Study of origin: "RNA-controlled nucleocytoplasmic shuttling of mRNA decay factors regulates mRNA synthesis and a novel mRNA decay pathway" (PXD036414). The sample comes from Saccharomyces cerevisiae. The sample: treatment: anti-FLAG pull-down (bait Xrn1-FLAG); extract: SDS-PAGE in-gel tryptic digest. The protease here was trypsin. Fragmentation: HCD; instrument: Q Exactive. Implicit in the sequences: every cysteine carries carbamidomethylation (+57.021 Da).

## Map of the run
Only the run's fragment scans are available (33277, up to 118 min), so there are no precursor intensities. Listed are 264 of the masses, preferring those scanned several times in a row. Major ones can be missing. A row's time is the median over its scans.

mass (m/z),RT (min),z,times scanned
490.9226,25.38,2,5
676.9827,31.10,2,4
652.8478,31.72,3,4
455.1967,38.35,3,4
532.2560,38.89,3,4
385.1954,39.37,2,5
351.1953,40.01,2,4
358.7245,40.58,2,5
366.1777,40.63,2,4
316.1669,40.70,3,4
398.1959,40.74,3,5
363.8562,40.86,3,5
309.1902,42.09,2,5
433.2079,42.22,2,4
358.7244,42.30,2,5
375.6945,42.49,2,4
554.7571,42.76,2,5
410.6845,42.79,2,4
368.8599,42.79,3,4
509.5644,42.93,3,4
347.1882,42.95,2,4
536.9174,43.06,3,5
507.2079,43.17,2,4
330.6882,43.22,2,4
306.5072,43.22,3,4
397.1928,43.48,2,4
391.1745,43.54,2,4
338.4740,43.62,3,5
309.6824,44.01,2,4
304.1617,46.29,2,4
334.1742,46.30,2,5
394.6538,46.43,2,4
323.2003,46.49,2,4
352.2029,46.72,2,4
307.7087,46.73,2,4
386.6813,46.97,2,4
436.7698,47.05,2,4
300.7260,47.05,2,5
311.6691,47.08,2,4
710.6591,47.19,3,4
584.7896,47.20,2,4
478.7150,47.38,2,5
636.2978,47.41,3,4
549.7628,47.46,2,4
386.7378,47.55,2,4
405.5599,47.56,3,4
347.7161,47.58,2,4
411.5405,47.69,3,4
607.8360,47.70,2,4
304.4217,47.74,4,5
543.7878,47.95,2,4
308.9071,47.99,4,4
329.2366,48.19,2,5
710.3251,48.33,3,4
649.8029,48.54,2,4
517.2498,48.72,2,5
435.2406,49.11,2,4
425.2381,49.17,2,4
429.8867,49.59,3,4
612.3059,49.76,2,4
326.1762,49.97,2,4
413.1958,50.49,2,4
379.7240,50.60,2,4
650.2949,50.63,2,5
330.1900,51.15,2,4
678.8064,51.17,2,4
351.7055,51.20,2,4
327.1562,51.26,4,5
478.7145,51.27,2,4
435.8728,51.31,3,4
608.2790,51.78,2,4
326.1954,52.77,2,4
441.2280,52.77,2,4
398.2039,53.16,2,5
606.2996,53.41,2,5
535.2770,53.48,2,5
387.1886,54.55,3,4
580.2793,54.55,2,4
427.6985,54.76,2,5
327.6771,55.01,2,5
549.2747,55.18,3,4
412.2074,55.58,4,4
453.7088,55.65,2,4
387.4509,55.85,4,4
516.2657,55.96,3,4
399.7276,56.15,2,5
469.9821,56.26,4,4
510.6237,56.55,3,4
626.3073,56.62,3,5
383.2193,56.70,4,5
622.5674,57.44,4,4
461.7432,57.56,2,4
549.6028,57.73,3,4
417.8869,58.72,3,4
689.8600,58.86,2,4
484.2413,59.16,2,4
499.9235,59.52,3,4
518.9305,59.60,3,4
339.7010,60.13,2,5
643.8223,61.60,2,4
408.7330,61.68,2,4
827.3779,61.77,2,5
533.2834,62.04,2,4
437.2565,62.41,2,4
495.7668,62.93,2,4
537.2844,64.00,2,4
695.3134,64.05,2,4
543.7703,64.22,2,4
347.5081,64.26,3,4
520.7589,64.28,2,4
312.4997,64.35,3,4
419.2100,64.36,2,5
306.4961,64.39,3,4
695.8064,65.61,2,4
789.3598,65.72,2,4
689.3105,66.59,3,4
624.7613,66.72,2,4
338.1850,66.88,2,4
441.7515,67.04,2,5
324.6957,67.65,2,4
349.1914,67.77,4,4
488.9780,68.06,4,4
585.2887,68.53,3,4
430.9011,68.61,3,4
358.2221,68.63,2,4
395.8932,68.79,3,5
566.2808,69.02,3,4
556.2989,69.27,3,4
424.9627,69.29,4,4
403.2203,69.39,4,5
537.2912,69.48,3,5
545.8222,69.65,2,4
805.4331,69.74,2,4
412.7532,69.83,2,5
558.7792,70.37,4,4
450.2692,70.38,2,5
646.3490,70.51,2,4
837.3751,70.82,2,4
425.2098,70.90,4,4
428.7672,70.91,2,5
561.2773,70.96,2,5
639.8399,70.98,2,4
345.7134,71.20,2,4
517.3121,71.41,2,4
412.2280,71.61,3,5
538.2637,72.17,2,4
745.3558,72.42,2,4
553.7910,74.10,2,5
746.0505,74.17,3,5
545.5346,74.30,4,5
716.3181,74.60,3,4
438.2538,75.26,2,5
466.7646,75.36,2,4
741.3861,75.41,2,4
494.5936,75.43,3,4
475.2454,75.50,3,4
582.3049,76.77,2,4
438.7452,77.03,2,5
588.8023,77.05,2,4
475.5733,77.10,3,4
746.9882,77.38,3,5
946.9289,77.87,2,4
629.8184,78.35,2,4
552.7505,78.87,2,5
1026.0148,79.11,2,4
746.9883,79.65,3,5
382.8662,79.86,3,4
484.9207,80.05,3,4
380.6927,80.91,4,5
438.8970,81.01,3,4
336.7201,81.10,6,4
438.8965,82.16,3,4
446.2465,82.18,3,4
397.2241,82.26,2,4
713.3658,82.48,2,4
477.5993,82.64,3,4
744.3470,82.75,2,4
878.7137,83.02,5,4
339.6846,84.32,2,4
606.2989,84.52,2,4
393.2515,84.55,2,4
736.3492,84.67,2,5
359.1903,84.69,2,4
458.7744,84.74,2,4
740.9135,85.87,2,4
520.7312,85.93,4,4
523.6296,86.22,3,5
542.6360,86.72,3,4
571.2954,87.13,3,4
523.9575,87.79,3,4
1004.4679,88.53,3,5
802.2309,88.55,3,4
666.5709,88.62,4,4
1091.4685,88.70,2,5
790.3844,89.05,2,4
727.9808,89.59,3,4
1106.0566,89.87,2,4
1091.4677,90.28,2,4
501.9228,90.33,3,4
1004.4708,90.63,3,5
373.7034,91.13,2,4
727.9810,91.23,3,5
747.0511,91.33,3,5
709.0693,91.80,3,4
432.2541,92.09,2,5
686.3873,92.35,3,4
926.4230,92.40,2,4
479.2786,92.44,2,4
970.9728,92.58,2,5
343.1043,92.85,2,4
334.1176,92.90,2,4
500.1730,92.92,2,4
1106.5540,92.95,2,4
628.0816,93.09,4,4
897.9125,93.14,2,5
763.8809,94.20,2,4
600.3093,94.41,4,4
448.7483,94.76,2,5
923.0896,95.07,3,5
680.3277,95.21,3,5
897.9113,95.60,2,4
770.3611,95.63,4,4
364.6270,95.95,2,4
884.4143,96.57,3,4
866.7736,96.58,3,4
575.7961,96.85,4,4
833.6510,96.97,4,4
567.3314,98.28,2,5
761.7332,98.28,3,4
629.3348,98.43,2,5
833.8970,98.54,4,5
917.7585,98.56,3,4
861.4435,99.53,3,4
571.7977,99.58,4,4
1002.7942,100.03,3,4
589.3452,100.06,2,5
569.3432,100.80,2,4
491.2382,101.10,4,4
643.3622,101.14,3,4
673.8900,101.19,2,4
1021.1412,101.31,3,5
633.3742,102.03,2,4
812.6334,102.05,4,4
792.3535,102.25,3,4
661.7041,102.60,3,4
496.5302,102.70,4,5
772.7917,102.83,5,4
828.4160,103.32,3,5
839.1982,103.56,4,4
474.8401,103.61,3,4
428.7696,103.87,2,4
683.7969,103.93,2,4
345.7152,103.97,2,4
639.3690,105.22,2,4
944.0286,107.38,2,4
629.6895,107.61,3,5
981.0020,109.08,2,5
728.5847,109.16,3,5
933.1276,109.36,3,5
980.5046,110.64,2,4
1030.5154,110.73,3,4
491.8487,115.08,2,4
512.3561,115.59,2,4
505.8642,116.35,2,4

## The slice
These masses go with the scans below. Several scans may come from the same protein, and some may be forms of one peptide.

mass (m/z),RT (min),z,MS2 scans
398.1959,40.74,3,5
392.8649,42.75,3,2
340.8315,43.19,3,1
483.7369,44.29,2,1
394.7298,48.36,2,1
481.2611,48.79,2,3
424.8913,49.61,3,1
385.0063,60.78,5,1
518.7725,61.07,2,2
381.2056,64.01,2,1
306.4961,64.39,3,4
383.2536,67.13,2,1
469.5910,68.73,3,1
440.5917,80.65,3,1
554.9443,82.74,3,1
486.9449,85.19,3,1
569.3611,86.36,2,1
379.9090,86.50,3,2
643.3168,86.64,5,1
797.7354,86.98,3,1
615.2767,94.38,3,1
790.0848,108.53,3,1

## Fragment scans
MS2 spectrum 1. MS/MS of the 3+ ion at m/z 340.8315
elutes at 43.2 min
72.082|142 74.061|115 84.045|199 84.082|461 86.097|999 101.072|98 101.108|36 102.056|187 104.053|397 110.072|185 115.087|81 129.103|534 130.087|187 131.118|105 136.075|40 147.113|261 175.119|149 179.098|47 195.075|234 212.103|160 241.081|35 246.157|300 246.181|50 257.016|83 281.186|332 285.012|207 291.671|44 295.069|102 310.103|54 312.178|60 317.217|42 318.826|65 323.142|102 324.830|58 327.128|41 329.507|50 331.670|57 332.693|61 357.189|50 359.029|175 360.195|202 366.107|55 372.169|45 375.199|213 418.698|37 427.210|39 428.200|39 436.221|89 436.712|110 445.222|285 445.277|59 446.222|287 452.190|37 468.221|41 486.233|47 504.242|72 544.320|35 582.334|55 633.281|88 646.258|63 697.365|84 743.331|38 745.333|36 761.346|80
Top hit: MKQEEEAR (prob. 99%)
Protein: RNA polymerase-associated protein CTR9 (CTR9, P89105)
Identified fragments: K-NH3 immonium 84.082; M immonium 104.053; y2 246.157; y7++ 445.222; y3 375.199; E-H2O immonium 84.045; E immonium 102.056; y1 175.119; y7-NH3++ 436.712; Q immonium 101.072; y7-H2O++ 436.221; y5 633.281; y6 761.346; y4 504.242; y3-H2O 357.189; y3-H2O++ 179.098; y4-H2O 486.233; y6-H2O++ 372.169; y6-H2O 743.331; K immonium 101.108

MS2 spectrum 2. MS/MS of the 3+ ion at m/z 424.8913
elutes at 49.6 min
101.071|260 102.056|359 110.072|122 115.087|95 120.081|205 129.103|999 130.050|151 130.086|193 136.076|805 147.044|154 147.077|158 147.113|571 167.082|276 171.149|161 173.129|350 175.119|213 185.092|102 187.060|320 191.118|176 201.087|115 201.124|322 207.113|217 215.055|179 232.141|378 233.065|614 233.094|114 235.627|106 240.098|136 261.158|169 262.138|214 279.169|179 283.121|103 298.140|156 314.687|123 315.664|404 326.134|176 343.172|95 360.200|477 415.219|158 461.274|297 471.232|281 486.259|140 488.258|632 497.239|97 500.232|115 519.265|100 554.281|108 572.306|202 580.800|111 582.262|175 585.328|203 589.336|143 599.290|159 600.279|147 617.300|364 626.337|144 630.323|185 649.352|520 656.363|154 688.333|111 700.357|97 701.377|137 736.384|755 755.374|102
Top hit: LKEDVAEQQGR (prob. 99%)
Protein: Ribosomal RNA-processing protein 9 (RRP9, Q06506)
Identified fragments: y4 488.258; y3 360.200; y2 232.141; y5 617.300; E immonium 102.056; y4-NH3 471.232; Q immonium 101.071; y1 175.119; b5 585.328; y5-H2O 599.290; b6 656.363; y5-NH3 600.279; b4 486.259; y6 688.333; y3-NH3 343.172

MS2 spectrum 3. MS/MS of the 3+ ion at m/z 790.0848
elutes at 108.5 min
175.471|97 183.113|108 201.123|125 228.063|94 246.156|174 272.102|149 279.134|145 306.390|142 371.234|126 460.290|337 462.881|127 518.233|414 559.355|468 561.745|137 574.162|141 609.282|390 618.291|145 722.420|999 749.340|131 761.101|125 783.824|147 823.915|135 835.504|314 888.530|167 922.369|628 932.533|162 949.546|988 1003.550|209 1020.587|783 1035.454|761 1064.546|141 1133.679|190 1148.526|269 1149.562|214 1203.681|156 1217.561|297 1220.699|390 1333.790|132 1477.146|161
Top hit: YNSHDAYALISLANLYVTIAR (prob. 99%)
Protein: RNA polymerase-associated protein CTR9 (CTR9, P89105)
Identified fragments: y6 722.420; y8 949.546; y9 1020.587; b9 1035.454; b8 922.369; y5 559.355; b9++ 518.233; y11 1220.699; b11-H2O++ 609.282; y4 460.290; y7 835.504; b11-H2O 1217.561; b10 1148.526; y9-NH3 1003.550; y10 1133.679; y2 246.156; y8-NH3 932.533; y11-NH3 1203.681; b11++ 618.291; b15++ 823.915; y12 1333.790; int. IS 201.123; int. IS-H2O 183.113

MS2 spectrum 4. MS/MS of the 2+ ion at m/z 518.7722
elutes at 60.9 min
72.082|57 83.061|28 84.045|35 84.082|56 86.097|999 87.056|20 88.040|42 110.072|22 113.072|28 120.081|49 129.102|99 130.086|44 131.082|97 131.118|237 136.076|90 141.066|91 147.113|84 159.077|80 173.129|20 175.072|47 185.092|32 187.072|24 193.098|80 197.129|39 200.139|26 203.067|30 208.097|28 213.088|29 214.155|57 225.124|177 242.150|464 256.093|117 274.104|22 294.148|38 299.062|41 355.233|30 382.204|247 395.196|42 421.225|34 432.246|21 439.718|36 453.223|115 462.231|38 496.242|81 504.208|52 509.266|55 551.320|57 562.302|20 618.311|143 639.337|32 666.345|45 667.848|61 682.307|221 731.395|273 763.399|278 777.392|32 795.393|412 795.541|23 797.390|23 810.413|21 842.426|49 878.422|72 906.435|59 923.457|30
Top hit: IQLGETTM(ox)K (prob. 99%)
Protein: RNA polymerase-associated protein CTR9 (CTR9, P89105)
Identified fragments: L/I immonium 86.097; b2 242.150; y7 795.393; y7-CH4SO 731.395; y6 682.307; b2-NH3 225.124; y6-CH4SO 618.311; y8-H2O++ 453.223; y1-H2O 129.102; y1 147.113; y4 496.242; int. GE-CO 159.077; a2 214.155; K-NH3 immonium 84.082; y1-NH3 130.086; y3 395.196; y2 294.148; y8++ 462.231; E-H2O immonium 84.045; y8 923.457; b3 355.233; int. GE 187.072; y4-CH4SO 432.246

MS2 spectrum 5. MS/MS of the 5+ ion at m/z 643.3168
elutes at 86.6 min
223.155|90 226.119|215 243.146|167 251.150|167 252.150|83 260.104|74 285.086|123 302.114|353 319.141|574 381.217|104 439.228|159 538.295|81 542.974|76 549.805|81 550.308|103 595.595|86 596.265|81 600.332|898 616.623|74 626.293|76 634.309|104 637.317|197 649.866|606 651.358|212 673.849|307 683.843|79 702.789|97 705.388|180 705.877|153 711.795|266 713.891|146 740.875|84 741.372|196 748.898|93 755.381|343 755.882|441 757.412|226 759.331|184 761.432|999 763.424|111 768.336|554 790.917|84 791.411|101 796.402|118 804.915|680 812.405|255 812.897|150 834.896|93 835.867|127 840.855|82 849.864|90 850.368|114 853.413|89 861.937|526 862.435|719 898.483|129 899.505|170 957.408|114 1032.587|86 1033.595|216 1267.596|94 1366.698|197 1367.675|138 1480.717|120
Top hit: TNEKNDCEKSESIYSQVTSLHPAYIAAR as its M+1 isotope (prob. 90%)
Protein: RNA polymerase-associated protein CTR9 (CTR9, P89105)
Identified fragments: y7 761.432; y11++ 600.332; y12++ 649.866; b13++ 768.336; b12++ 711.795; y14++ 757.412; b13-H2O++ 759.331; y13-NH3++ 705.388; int. TSLH 439.228; y13++ 713.891; y8 898.483; b14++ isotope 850.368; b16++ 957.408; y7++ 381.217; y10++ isotope 550.308; b12-H2O++ 702.789; y14-NH3++ 748.898; b14++ 849.864; b14-H2O++ 840.855; y10++ 549.805

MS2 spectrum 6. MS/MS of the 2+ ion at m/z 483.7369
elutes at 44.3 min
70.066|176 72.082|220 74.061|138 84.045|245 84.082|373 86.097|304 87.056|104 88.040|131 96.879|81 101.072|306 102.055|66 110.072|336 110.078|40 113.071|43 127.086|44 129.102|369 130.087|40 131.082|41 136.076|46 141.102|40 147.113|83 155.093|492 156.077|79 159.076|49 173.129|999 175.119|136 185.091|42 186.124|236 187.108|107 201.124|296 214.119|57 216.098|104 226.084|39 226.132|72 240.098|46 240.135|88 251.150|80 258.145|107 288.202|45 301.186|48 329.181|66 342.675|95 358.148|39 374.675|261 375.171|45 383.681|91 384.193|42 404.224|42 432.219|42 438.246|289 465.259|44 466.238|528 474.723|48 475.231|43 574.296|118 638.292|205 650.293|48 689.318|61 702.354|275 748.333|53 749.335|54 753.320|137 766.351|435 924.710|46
Top hit: TVQSM(ox)TQR (prob. 95%)
Protein: SWI/SNF complex subunit SWI3 (SWI3, P32591)
Identified fragments: a2 173.129; y6 766.351; Q immonium 101.072; b2 201.124; y6-CH4SO 702.354; y6-H2O++ 374.675; Q-NH3 immonium 84.045; V immonium 72.082; y5 638.292; a1 74.061; y1 175.119; y5-CH4SO 574.296; y6++ 383.681; b3 329.181; y6-NH3 749.335; y6-H2O 748.333; a3 301.186; y6-NH3++ 375.171; parent-NH3++ 475.231; y3 404.224

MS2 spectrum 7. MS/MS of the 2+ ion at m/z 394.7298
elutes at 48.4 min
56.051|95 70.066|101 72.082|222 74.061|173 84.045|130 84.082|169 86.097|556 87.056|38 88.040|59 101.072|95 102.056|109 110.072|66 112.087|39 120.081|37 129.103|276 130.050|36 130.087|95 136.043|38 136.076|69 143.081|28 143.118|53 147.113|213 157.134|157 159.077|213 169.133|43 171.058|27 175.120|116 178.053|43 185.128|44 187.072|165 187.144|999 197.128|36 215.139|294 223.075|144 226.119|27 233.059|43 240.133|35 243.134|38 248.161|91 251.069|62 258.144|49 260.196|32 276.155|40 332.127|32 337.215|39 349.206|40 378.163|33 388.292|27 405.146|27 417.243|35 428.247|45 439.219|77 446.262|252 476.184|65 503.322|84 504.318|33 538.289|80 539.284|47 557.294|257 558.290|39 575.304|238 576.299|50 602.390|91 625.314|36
Top hit: DAVDKIK (prob. 99%)
Protein: Long-chain-fatty-acid--CoA ligase 4 (FAA4, P47912)
Identified fragments: L/I immonium 86.097; y1-H2O 129.103; V immonium 72.082; a2 159.077; y1 147.113; K-NH3 immonium 84.082; b2 187.072; y1-NH3 130.087; y5 602.390; y4 503.322; a1 88.040; a3 258.144; y6++ 337.215; b6-NH3 625.314; y2 260.196; y3 388.292

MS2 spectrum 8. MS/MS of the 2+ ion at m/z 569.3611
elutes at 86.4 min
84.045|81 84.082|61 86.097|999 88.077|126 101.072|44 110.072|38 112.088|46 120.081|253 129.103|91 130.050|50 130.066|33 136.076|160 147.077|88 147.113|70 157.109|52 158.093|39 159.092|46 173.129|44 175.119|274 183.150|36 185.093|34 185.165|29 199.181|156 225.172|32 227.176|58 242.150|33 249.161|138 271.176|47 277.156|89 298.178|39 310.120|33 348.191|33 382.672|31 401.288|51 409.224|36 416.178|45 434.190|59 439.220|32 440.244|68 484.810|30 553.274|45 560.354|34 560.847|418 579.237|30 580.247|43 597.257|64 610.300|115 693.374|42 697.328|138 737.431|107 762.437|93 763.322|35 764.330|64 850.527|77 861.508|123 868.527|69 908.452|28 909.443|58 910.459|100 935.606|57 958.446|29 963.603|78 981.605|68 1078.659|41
Top hit: RLGPALEILR (prob. 99%)
Protein: RNA polymerase-associated protein CTR9 (CTR9, P89105)
Identified fragments: L/I immonium 86.097; parent-NH3++ 560.847; y1 175.119; b7 737.431; E-H2O immonium 84.045; b9 963.603; y8 868.527; y9 981.605; a9 935.606; y1-H2O 157.109; y3 401.288; y2-NH3 271.176; R-NH3 immonium 112.088; y1-NH3 158.093; parent-H2O++ 560.354

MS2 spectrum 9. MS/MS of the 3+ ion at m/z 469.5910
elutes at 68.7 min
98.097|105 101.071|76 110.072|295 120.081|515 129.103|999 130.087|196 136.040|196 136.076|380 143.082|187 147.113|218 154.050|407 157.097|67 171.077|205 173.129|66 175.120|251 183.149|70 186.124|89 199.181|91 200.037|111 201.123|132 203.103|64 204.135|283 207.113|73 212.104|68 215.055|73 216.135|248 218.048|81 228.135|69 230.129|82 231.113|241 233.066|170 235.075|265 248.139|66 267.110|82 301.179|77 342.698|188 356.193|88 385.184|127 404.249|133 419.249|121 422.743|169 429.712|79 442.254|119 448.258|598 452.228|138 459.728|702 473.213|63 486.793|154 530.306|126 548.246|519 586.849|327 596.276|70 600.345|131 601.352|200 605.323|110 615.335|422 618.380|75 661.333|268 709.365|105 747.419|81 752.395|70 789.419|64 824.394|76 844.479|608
Top hit: SM(ox)LSKPETLSIGK (prob. 99%)
Protein: SWI/SNF complex subunit SWI3 (SWI3, P32591)
Identified fragments: y1-H2O 129.103; y8 844.479; parent-CH4SO+++ 448.258; y11++ 586.849; y2 204.135; b2 235.075; y1 147.113; b2-CH4SO 171.077; y6-NH3 601.352; y1-NH3 130.087; y8++ 422.743; y9++ 486.793; y4 404.249; y10++ 530.306; y2-H2O 186.124; y7 747.419; y6-NH3++ 301.179; y6 618.380

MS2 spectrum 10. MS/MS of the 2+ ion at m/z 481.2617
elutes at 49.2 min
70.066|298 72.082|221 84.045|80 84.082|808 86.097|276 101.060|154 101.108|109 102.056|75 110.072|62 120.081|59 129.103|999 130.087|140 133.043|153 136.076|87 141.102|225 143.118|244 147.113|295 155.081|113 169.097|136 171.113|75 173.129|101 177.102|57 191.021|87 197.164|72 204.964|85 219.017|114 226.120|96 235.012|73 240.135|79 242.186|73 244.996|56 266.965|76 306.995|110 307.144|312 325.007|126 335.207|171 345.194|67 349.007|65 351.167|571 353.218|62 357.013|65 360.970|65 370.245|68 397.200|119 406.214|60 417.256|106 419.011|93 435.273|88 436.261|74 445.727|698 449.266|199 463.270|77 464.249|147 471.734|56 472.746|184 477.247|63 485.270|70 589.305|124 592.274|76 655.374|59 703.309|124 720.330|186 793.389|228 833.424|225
Top hit: KLQDAVCK (prob. 99%)
Protein: Long-chain-fatty-acid--CoA ligase 4 (FAA4, P47912)
Identified fragments: y1-H2O 129.103; K-NH3 immonium 84.082; y2 307.144; y1 147.113; L/I immonium 86.097; y7 833.424; V immonium 72.082; y6 720.330; parent-NH3++ 472.746; C(cam) immonium 133.043; y1-NH3 130.087; y6-NH3 703.309; a1 101.108; Q-NH3 immonium 84.045; y5 592.274; b2 242.186; b4 485.270; b3 370.245; y4 477.247; b3-NH3 353.218; y3 406.214; b6 655.374

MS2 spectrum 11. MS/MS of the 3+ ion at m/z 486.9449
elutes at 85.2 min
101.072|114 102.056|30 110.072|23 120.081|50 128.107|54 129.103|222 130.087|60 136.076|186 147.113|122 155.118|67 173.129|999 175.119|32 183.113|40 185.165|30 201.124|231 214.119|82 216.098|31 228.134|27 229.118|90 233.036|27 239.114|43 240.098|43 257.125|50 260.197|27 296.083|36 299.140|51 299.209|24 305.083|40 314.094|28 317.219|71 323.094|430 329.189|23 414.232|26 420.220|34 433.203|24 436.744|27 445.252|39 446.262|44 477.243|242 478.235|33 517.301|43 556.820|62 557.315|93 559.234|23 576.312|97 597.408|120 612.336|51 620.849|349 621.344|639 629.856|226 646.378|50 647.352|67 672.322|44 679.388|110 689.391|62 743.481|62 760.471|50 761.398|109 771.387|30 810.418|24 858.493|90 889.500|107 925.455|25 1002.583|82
Top hit: TVQQIKDSLEGLK (prob. 99%)
Protein: RNA polymerase-associated protein CTR9 (CTR9, P89105)
Identified fragments: a2 173.129; y11-NH3++ 621.344; y11-H2O++ 620.849; b2 201.124; y11++ 629.856; y1-H2O 129.103; y1 147.113; Q immonium 101.072; y12++ 679.388; y7 761.398; y8 889.500; y10-NH3++ 557.315; y9 1002.583; y3 317.219; y10-H2O++ 556.820; y1-NH3 130.087; y6 646.378; int. QQ 257.125; y4 446.262; b2-H2O 183.113; y8++ 445.252; E immonium 102.056; int. VQ 228.134; y8-NH3++ 436.744; y2 260.197; y3-H2O 299.209

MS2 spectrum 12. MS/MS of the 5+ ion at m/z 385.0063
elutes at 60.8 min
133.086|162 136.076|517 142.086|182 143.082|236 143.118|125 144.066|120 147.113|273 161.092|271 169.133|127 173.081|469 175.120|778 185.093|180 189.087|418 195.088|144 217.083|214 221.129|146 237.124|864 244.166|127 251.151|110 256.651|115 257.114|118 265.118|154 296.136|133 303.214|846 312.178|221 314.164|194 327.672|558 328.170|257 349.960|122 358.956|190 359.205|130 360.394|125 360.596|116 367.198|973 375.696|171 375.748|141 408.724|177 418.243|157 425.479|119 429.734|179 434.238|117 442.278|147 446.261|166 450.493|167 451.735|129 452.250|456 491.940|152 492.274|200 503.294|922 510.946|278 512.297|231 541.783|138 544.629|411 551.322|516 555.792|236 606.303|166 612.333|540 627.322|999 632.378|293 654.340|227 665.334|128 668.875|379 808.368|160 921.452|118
Top hit: none found

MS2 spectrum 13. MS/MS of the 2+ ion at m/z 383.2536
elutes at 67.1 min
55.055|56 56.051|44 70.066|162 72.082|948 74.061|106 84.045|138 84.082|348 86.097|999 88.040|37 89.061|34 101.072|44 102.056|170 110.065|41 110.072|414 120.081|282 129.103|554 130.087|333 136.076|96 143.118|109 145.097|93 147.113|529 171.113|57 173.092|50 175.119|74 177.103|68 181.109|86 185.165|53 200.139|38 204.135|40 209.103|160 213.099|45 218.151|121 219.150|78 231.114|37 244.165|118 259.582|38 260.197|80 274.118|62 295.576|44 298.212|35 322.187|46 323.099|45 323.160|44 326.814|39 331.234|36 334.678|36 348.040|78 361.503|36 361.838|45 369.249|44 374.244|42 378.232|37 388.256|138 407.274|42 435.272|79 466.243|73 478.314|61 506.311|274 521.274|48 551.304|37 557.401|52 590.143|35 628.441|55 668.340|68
Top hit: HALLAIK (prob. 99%)
Protein: Bromodomain-containing factor 1 (BDF1, P35817)
Identified fragments: L/I immonium 86.097; y1-H2O 129.103; y1 147.113; H immonium 110.072; K-NH3 immonium 84.082; y1-NH3 130.087; b5 506.311; b2 209.103; a2 181.109; y2 260.197; b4 435.272; a5 478.314; y6 628.441; y5 557.401; b3 322.187; int. ALLA 369.249; parent-H2O++ 374.244; a4 407.274; y3 331.234; int. ALL 298.212

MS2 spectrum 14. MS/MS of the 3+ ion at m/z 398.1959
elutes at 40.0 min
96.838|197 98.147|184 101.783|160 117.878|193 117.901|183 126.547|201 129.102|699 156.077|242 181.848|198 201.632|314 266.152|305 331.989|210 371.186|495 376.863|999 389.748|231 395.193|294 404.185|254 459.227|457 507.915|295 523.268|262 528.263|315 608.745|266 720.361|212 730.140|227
Top hit: M(ox)KQEEEARR (prob. 99%)
Protein: RNA polymerase-associated protein CTR9 (CTR9, P89105)
Identified fragments: parent-CH4SO+++ 376.863; y7++ 459.227; y3++ 201.632; y4++ 266.152; y6++ 395.193; y8++ 523.268

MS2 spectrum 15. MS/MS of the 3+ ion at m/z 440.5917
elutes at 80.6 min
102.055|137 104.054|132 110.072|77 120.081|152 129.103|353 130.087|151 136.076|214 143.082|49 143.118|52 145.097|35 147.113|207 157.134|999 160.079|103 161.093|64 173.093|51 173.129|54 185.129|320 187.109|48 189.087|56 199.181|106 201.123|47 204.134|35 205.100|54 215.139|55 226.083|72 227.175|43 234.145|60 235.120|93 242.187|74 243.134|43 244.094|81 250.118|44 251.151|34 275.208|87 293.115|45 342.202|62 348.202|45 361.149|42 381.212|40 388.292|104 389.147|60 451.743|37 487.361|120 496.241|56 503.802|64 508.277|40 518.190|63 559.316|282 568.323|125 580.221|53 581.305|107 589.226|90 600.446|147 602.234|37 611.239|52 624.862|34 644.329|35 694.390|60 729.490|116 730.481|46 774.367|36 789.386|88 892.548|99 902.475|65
Top hit: AIENYELVLKK (prob. 99%)
Protein: RNA polymerase-associated protein CTR9 (CTR9, P89105)
Identified fragments: a2 157.134; y1-H2O 129.103; b2 185.129; y9-H2O++ 559.316; Y immonium 136.076; y1 147.113; y1-NH3 130.087; y5 600.446; E immonium 102.055; y9++ 568.323; y4 487.361; y6 729.490; y3 388.292; y7 892.548; y2 275.208; int. EN 244.094; int. LK 242.187; int. EN-H2O 226.083; y8++ 503.802; int. ELV 342.202; int. IE-CO 215.139; int. YE 293.115; int. IE 243.134; y10++ 624.862

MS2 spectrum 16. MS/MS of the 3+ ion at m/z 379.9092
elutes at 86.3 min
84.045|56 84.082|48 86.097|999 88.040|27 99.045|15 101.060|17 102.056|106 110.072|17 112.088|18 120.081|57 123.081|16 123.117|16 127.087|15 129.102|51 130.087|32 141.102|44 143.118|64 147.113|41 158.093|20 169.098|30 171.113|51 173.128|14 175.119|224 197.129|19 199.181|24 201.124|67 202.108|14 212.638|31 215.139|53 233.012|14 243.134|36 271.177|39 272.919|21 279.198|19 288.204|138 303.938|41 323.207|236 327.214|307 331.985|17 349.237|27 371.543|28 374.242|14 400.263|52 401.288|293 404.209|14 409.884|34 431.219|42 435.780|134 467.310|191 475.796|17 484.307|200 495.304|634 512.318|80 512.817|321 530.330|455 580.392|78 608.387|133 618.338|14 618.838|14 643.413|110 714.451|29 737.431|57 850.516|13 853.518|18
The same neutral mass as scan 8, in a different charge state and at about the same time. Recurring here: scan 8's b7, y1 and y3.
Top hit: RLGPALEILR (prob. 99%)
Protein: RNA polymerase-associated protein CTR9 (CTR9, P89105)
Identified fragments: L/I immonium 86.097; b5 495.304; y4 530.330; b3 327.214; y3 401.288; y1 175.119; a5 467.310; y2 288.204; b6 608.387; y5 643.413; E immonium 102.056; y4-H2O 512.318; a6 580.392; int. LG-CO 143.118; b7 737.431; E-H2O immonium 84.045; int. LE-CO 215.139; int. LG 171.113; int. PA-CO 141.102; y2-NH3 271.177; int. LE 243.134; b4++ 212.638; int. PA 169.098; y6 714.451; y1-NH3 158.093; R-NH3 immonium 112.088; b2-NH3++ 127.087; b8 850.516

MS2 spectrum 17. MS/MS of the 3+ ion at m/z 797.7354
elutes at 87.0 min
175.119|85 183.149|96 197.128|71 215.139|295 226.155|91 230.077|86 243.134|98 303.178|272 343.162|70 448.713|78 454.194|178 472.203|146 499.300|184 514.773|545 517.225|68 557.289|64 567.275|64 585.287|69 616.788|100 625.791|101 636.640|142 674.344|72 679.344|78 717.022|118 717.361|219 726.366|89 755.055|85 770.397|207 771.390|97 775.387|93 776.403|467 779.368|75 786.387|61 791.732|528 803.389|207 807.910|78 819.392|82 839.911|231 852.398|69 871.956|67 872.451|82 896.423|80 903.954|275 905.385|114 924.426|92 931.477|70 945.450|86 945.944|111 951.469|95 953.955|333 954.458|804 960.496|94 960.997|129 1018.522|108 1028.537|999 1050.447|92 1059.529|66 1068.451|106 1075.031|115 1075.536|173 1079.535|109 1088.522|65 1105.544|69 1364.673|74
Top hit: ELNDLKEFNM(ox)IPKEELEQR (prob. 99%)
Protein: RNA polymerase-associated protein CTR9 (CTR9, P89105)
Identified fragments: y8 1028.537; y8++ 514.773; parent-H2O+++ 791.732; parent-CH4SO+++ 776.403; a2 215.139; y14++ 903.954; y2 303.178; y13++ 839.911; y17+++ isotope 717.361; y6 803.389; b4-H2O 454.194; y17++ isotope 1075.536; b4 472.203; y15++ isotope 960.997; y17+++ 717.022; y17++ 1075.031; b10++ 625.791; b10-H2O++ 616.788; b2 243.134; y15++ 960.496; y12++ 775.387; int. PK 226.155; int. PKEELE 726.366; int. ND 230.077; y1 175.119; y14-CH4SO++ isotope 872.451; y13-CH4SO++ 807.910; y5 674.344; y7 931.477; int. LND 343.162; b5 585.287; y14-CH4SO++ 871.956; b5-H2O 567.275; a5 557.289; b13-NH3++ 786.387

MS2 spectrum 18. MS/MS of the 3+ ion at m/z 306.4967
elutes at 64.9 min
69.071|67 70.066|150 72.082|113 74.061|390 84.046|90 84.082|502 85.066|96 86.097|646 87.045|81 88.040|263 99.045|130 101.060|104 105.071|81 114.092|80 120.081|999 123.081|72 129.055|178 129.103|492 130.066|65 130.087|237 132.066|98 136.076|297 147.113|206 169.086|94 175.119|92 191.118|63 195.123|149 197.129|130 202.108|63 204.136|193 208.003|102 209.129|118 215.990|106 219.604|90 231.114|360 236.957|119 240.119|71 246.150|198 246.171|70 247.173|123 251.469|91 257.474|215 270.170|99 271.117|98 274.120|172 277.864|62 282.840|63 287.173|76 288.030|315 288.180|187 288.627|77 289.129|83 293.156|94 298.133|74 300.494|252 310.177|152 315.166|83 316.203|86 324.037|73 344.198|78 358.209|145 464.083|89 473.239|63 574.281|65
Top hit: not identified

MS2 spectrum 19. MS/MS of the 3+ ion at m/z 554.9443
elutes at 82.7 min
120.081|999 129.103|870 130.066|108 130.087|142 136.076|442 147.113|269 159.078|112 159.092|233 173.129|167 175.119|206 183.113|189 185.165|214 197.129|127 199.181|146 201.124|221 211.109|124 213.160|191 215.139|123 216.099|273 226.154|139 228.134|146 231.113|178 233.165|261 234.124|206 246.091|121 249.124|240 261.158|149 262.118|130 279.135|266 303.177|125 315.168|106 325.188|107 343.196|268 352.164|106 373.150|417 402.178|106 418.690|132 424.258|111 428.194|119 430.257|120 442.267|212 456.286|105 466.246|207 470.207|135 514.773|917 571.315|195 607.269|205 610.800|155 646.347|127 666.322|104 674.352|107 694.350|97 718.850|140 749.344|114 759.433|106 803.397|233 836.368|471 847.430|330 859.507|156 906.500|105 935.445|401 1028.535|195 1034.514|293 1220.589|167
Against scan 17, the neutral mass is about 728.37 Da lighter. Recurring here: scan 17's y1, y2, y5, y6, y8 and y8++.
Top hit: EFNMIPKEELEQR (prob. 99%)
Protein: RNA polymerase-associated protein CTR9 (CTR9, P89105)
Identified fragments: F immonium 120.081; y8++ 514.773; b3-H2O 373.150; a2 249.124; y6 803.397; y7++ 466.246; y1 175.119; y9++ 571.315; y8 1028.535; y2 303.177; y5 674.352

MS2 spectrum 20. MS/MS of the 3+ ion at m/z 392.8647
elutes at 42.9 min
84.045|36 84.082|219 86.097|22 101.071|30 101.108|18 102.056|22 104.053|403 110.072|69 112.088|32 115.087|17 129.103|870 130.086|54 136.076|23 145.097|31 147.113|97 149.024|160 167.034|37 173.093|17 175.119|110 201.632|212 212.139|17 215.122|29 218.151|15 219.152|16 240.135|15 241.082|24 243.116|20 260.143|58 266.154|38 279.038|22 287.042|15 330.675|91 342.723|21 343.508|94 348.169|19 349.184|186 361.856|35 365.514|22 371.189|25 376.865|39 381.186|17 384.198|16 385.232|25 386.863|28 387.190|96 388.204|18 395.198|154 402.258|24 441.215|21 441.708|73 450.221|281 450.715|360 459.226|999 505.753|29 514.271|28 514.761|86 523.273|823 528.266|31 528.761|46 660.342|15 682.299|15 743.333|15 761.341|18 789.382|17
Compared with scan 14, this peptide measures about 15.99 Da lighter. Shared peaks include that scan's y3++, y4++, y6++, y7++ and y8++.
Top hit: MKQEEEARR (prob. 99%)
Protein: RNA polymerase-associated protein CTR9 (CTR9, P89105)
Identified fragments: y7++ 459.226; y8++ 523.273; M immonium 104.053; y7-NH3++ 450.715; y7-H2O++ 450.221; K-NH3 immonium 84.082; y3++ 201.632; y8+++ 349.184; y6++ 395.198; y1 175.119; parent-NH3+++ 387.190; y5++ 330.675; y8-NH3++ 514.761; b2 260.143; y4++ 266.154; E-H2O immonium 84.045; R-NH3 immonium 112.088; Q immonium 101.071; parent-H2O+++ 386.863; y4-NH3 514.271; y3-NH3 385.232; y3 402.258; E immonium 102.056; b2-NH3 243.116; K immonium 101.108; b3 388.204; y6 789.382; y5 660.342

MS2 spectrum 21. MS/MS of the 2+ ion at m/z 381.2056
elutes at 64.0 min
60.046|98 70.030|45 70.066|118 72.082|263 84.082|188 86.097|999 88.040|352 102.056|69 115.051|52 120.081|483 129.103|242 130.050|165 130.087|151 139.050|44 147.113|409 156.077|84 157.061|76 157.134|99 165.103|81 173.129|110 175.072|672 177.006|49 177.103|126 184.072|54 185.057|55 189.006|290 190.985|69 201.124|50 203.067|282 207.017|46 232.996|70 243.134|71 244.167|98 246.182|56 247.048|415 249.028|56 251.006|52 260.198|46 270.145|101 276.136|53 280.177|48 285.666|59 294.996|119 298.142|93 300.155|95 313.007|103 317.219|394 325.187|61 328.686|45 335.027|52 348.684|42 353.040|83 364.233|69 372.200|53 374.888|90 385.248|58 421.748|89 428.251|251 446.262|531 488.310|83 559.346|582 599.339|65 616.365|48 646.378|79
Against scan 11, the neutral mass is about 697.42 Da lighter. Recurring here: scan 11's y1, y2, y3, y4 and y6.
Top hit: DSLEGLK (prob. 99%)
Protein: RNA polymerase-associated protein CTR9 (CTR9, P89105)
Identified fragments: L/I immonium 86.097; a2 175.072; y5 559.346; y4 446.262; y1 147.113; y3 317.219; a1 88.040; b2 203.067; y4-H2O 428.251; y1-H2O 129.103; K-NH3 immonium 84.082; y1-NH3 130.087; int. SL-CO 173.129; S immonium 60.046; int. LEG 300.155; b3-H2O 298.142; y6 646.378; int. LE 243.134; E immonium 102.056; b2-H2O 185.057; parent-H2O++ 372.200; int. SL 201.124; y5++ 280.177; y2 260.198

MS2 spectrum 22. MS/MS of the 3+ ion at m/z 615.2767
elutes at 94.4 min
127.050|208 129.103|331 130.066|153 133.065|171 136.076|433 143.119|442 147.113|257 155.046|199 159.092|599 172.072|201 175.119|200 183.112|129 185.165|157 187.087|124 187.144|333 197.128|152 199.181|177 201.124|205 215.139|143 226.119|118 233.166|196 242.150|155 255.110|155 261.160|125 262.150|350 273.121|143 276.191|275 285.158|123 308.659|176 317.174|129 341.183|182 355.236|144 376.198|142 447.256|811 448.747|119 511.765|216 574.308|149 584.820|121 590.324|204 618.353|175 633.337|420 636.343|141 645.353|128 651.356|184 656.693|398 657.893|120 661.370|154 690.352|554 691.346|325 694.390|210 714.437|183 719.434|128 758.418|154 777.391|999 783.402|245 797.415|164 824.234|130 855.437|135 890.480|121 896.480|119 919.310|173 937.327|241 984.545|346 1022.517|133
Top hit: unidentified

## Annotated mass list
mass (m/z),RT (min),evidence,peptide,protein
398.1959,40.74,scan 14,M(ox)KQEEEARR,CTR9
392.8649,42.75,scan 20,MKQEEEARR,CTR9
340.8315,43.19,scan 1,MKQEEEAR,CTR9
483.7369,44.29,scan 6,TVQSM(ox)TQR,SWI3
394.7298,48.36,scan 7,DAVDKIK,FAA4
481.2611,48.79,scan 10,KLQDAVCK,FAA4
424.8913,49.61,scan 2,LKEDVAEQQGR,RRP9
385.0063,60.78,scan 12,not assigned,-
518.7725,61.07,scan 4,IQLGETTM(ox)K,CTR9
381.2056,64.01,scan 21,DSLEGLK,CTR9
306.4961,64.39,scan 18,not assigned,-
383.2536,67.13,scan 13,HALLAIK,BDF1
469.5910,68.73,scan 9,SM(ox)LSKPETLSIGK,SWI3
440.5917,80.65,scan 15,AIENYELVLKK,CTR9
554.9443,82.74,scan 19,EFNMIPKEELEQR,CTR9
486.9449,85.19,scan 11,TVQQIKDSLEGLK,CTR9
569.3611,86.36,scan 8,RLGPALEILR,CTR9
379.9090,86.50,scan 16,RLGPALEILR,CTR9
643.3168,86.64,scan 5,TNEKNDCEKSESIYSQVTSLHPAYIAAR as its M+1 isotope,CTR9
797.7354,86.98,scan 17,ELNDLKEFNM(ox)IPKEELEQR,CTR9
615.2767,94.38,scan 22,not assigned,-
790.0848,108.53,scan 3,YNSHDAYALISLANLYVTIAR,CTR9

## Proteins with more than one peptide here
- Scans 1, 3, 4, 5, 8, 11, 14, 15, 16, 17, 19, 20 and 21: 11 peptides of RNA polymerase-associated protein CTR9 (CTR9, P89105). These scans cover residues 549-576, 642-662, 713-722, 750-760, 842-854, 862-889 and 928-936 of its 1077 residues.
- Scans 6 and 9: 2 peptides of SWI/SNF complex subunit SWI3 (SWI3, P32591). These scans cover residues 622-629 and 772-784 of its 825 residues.
- Scans 7 and 10: 2 peptides of Long-chain-fatty-acid--CoA ligase 4 (FAA4, P47912). These scans cover residues 223-229 and 626-633 of its 694 residues.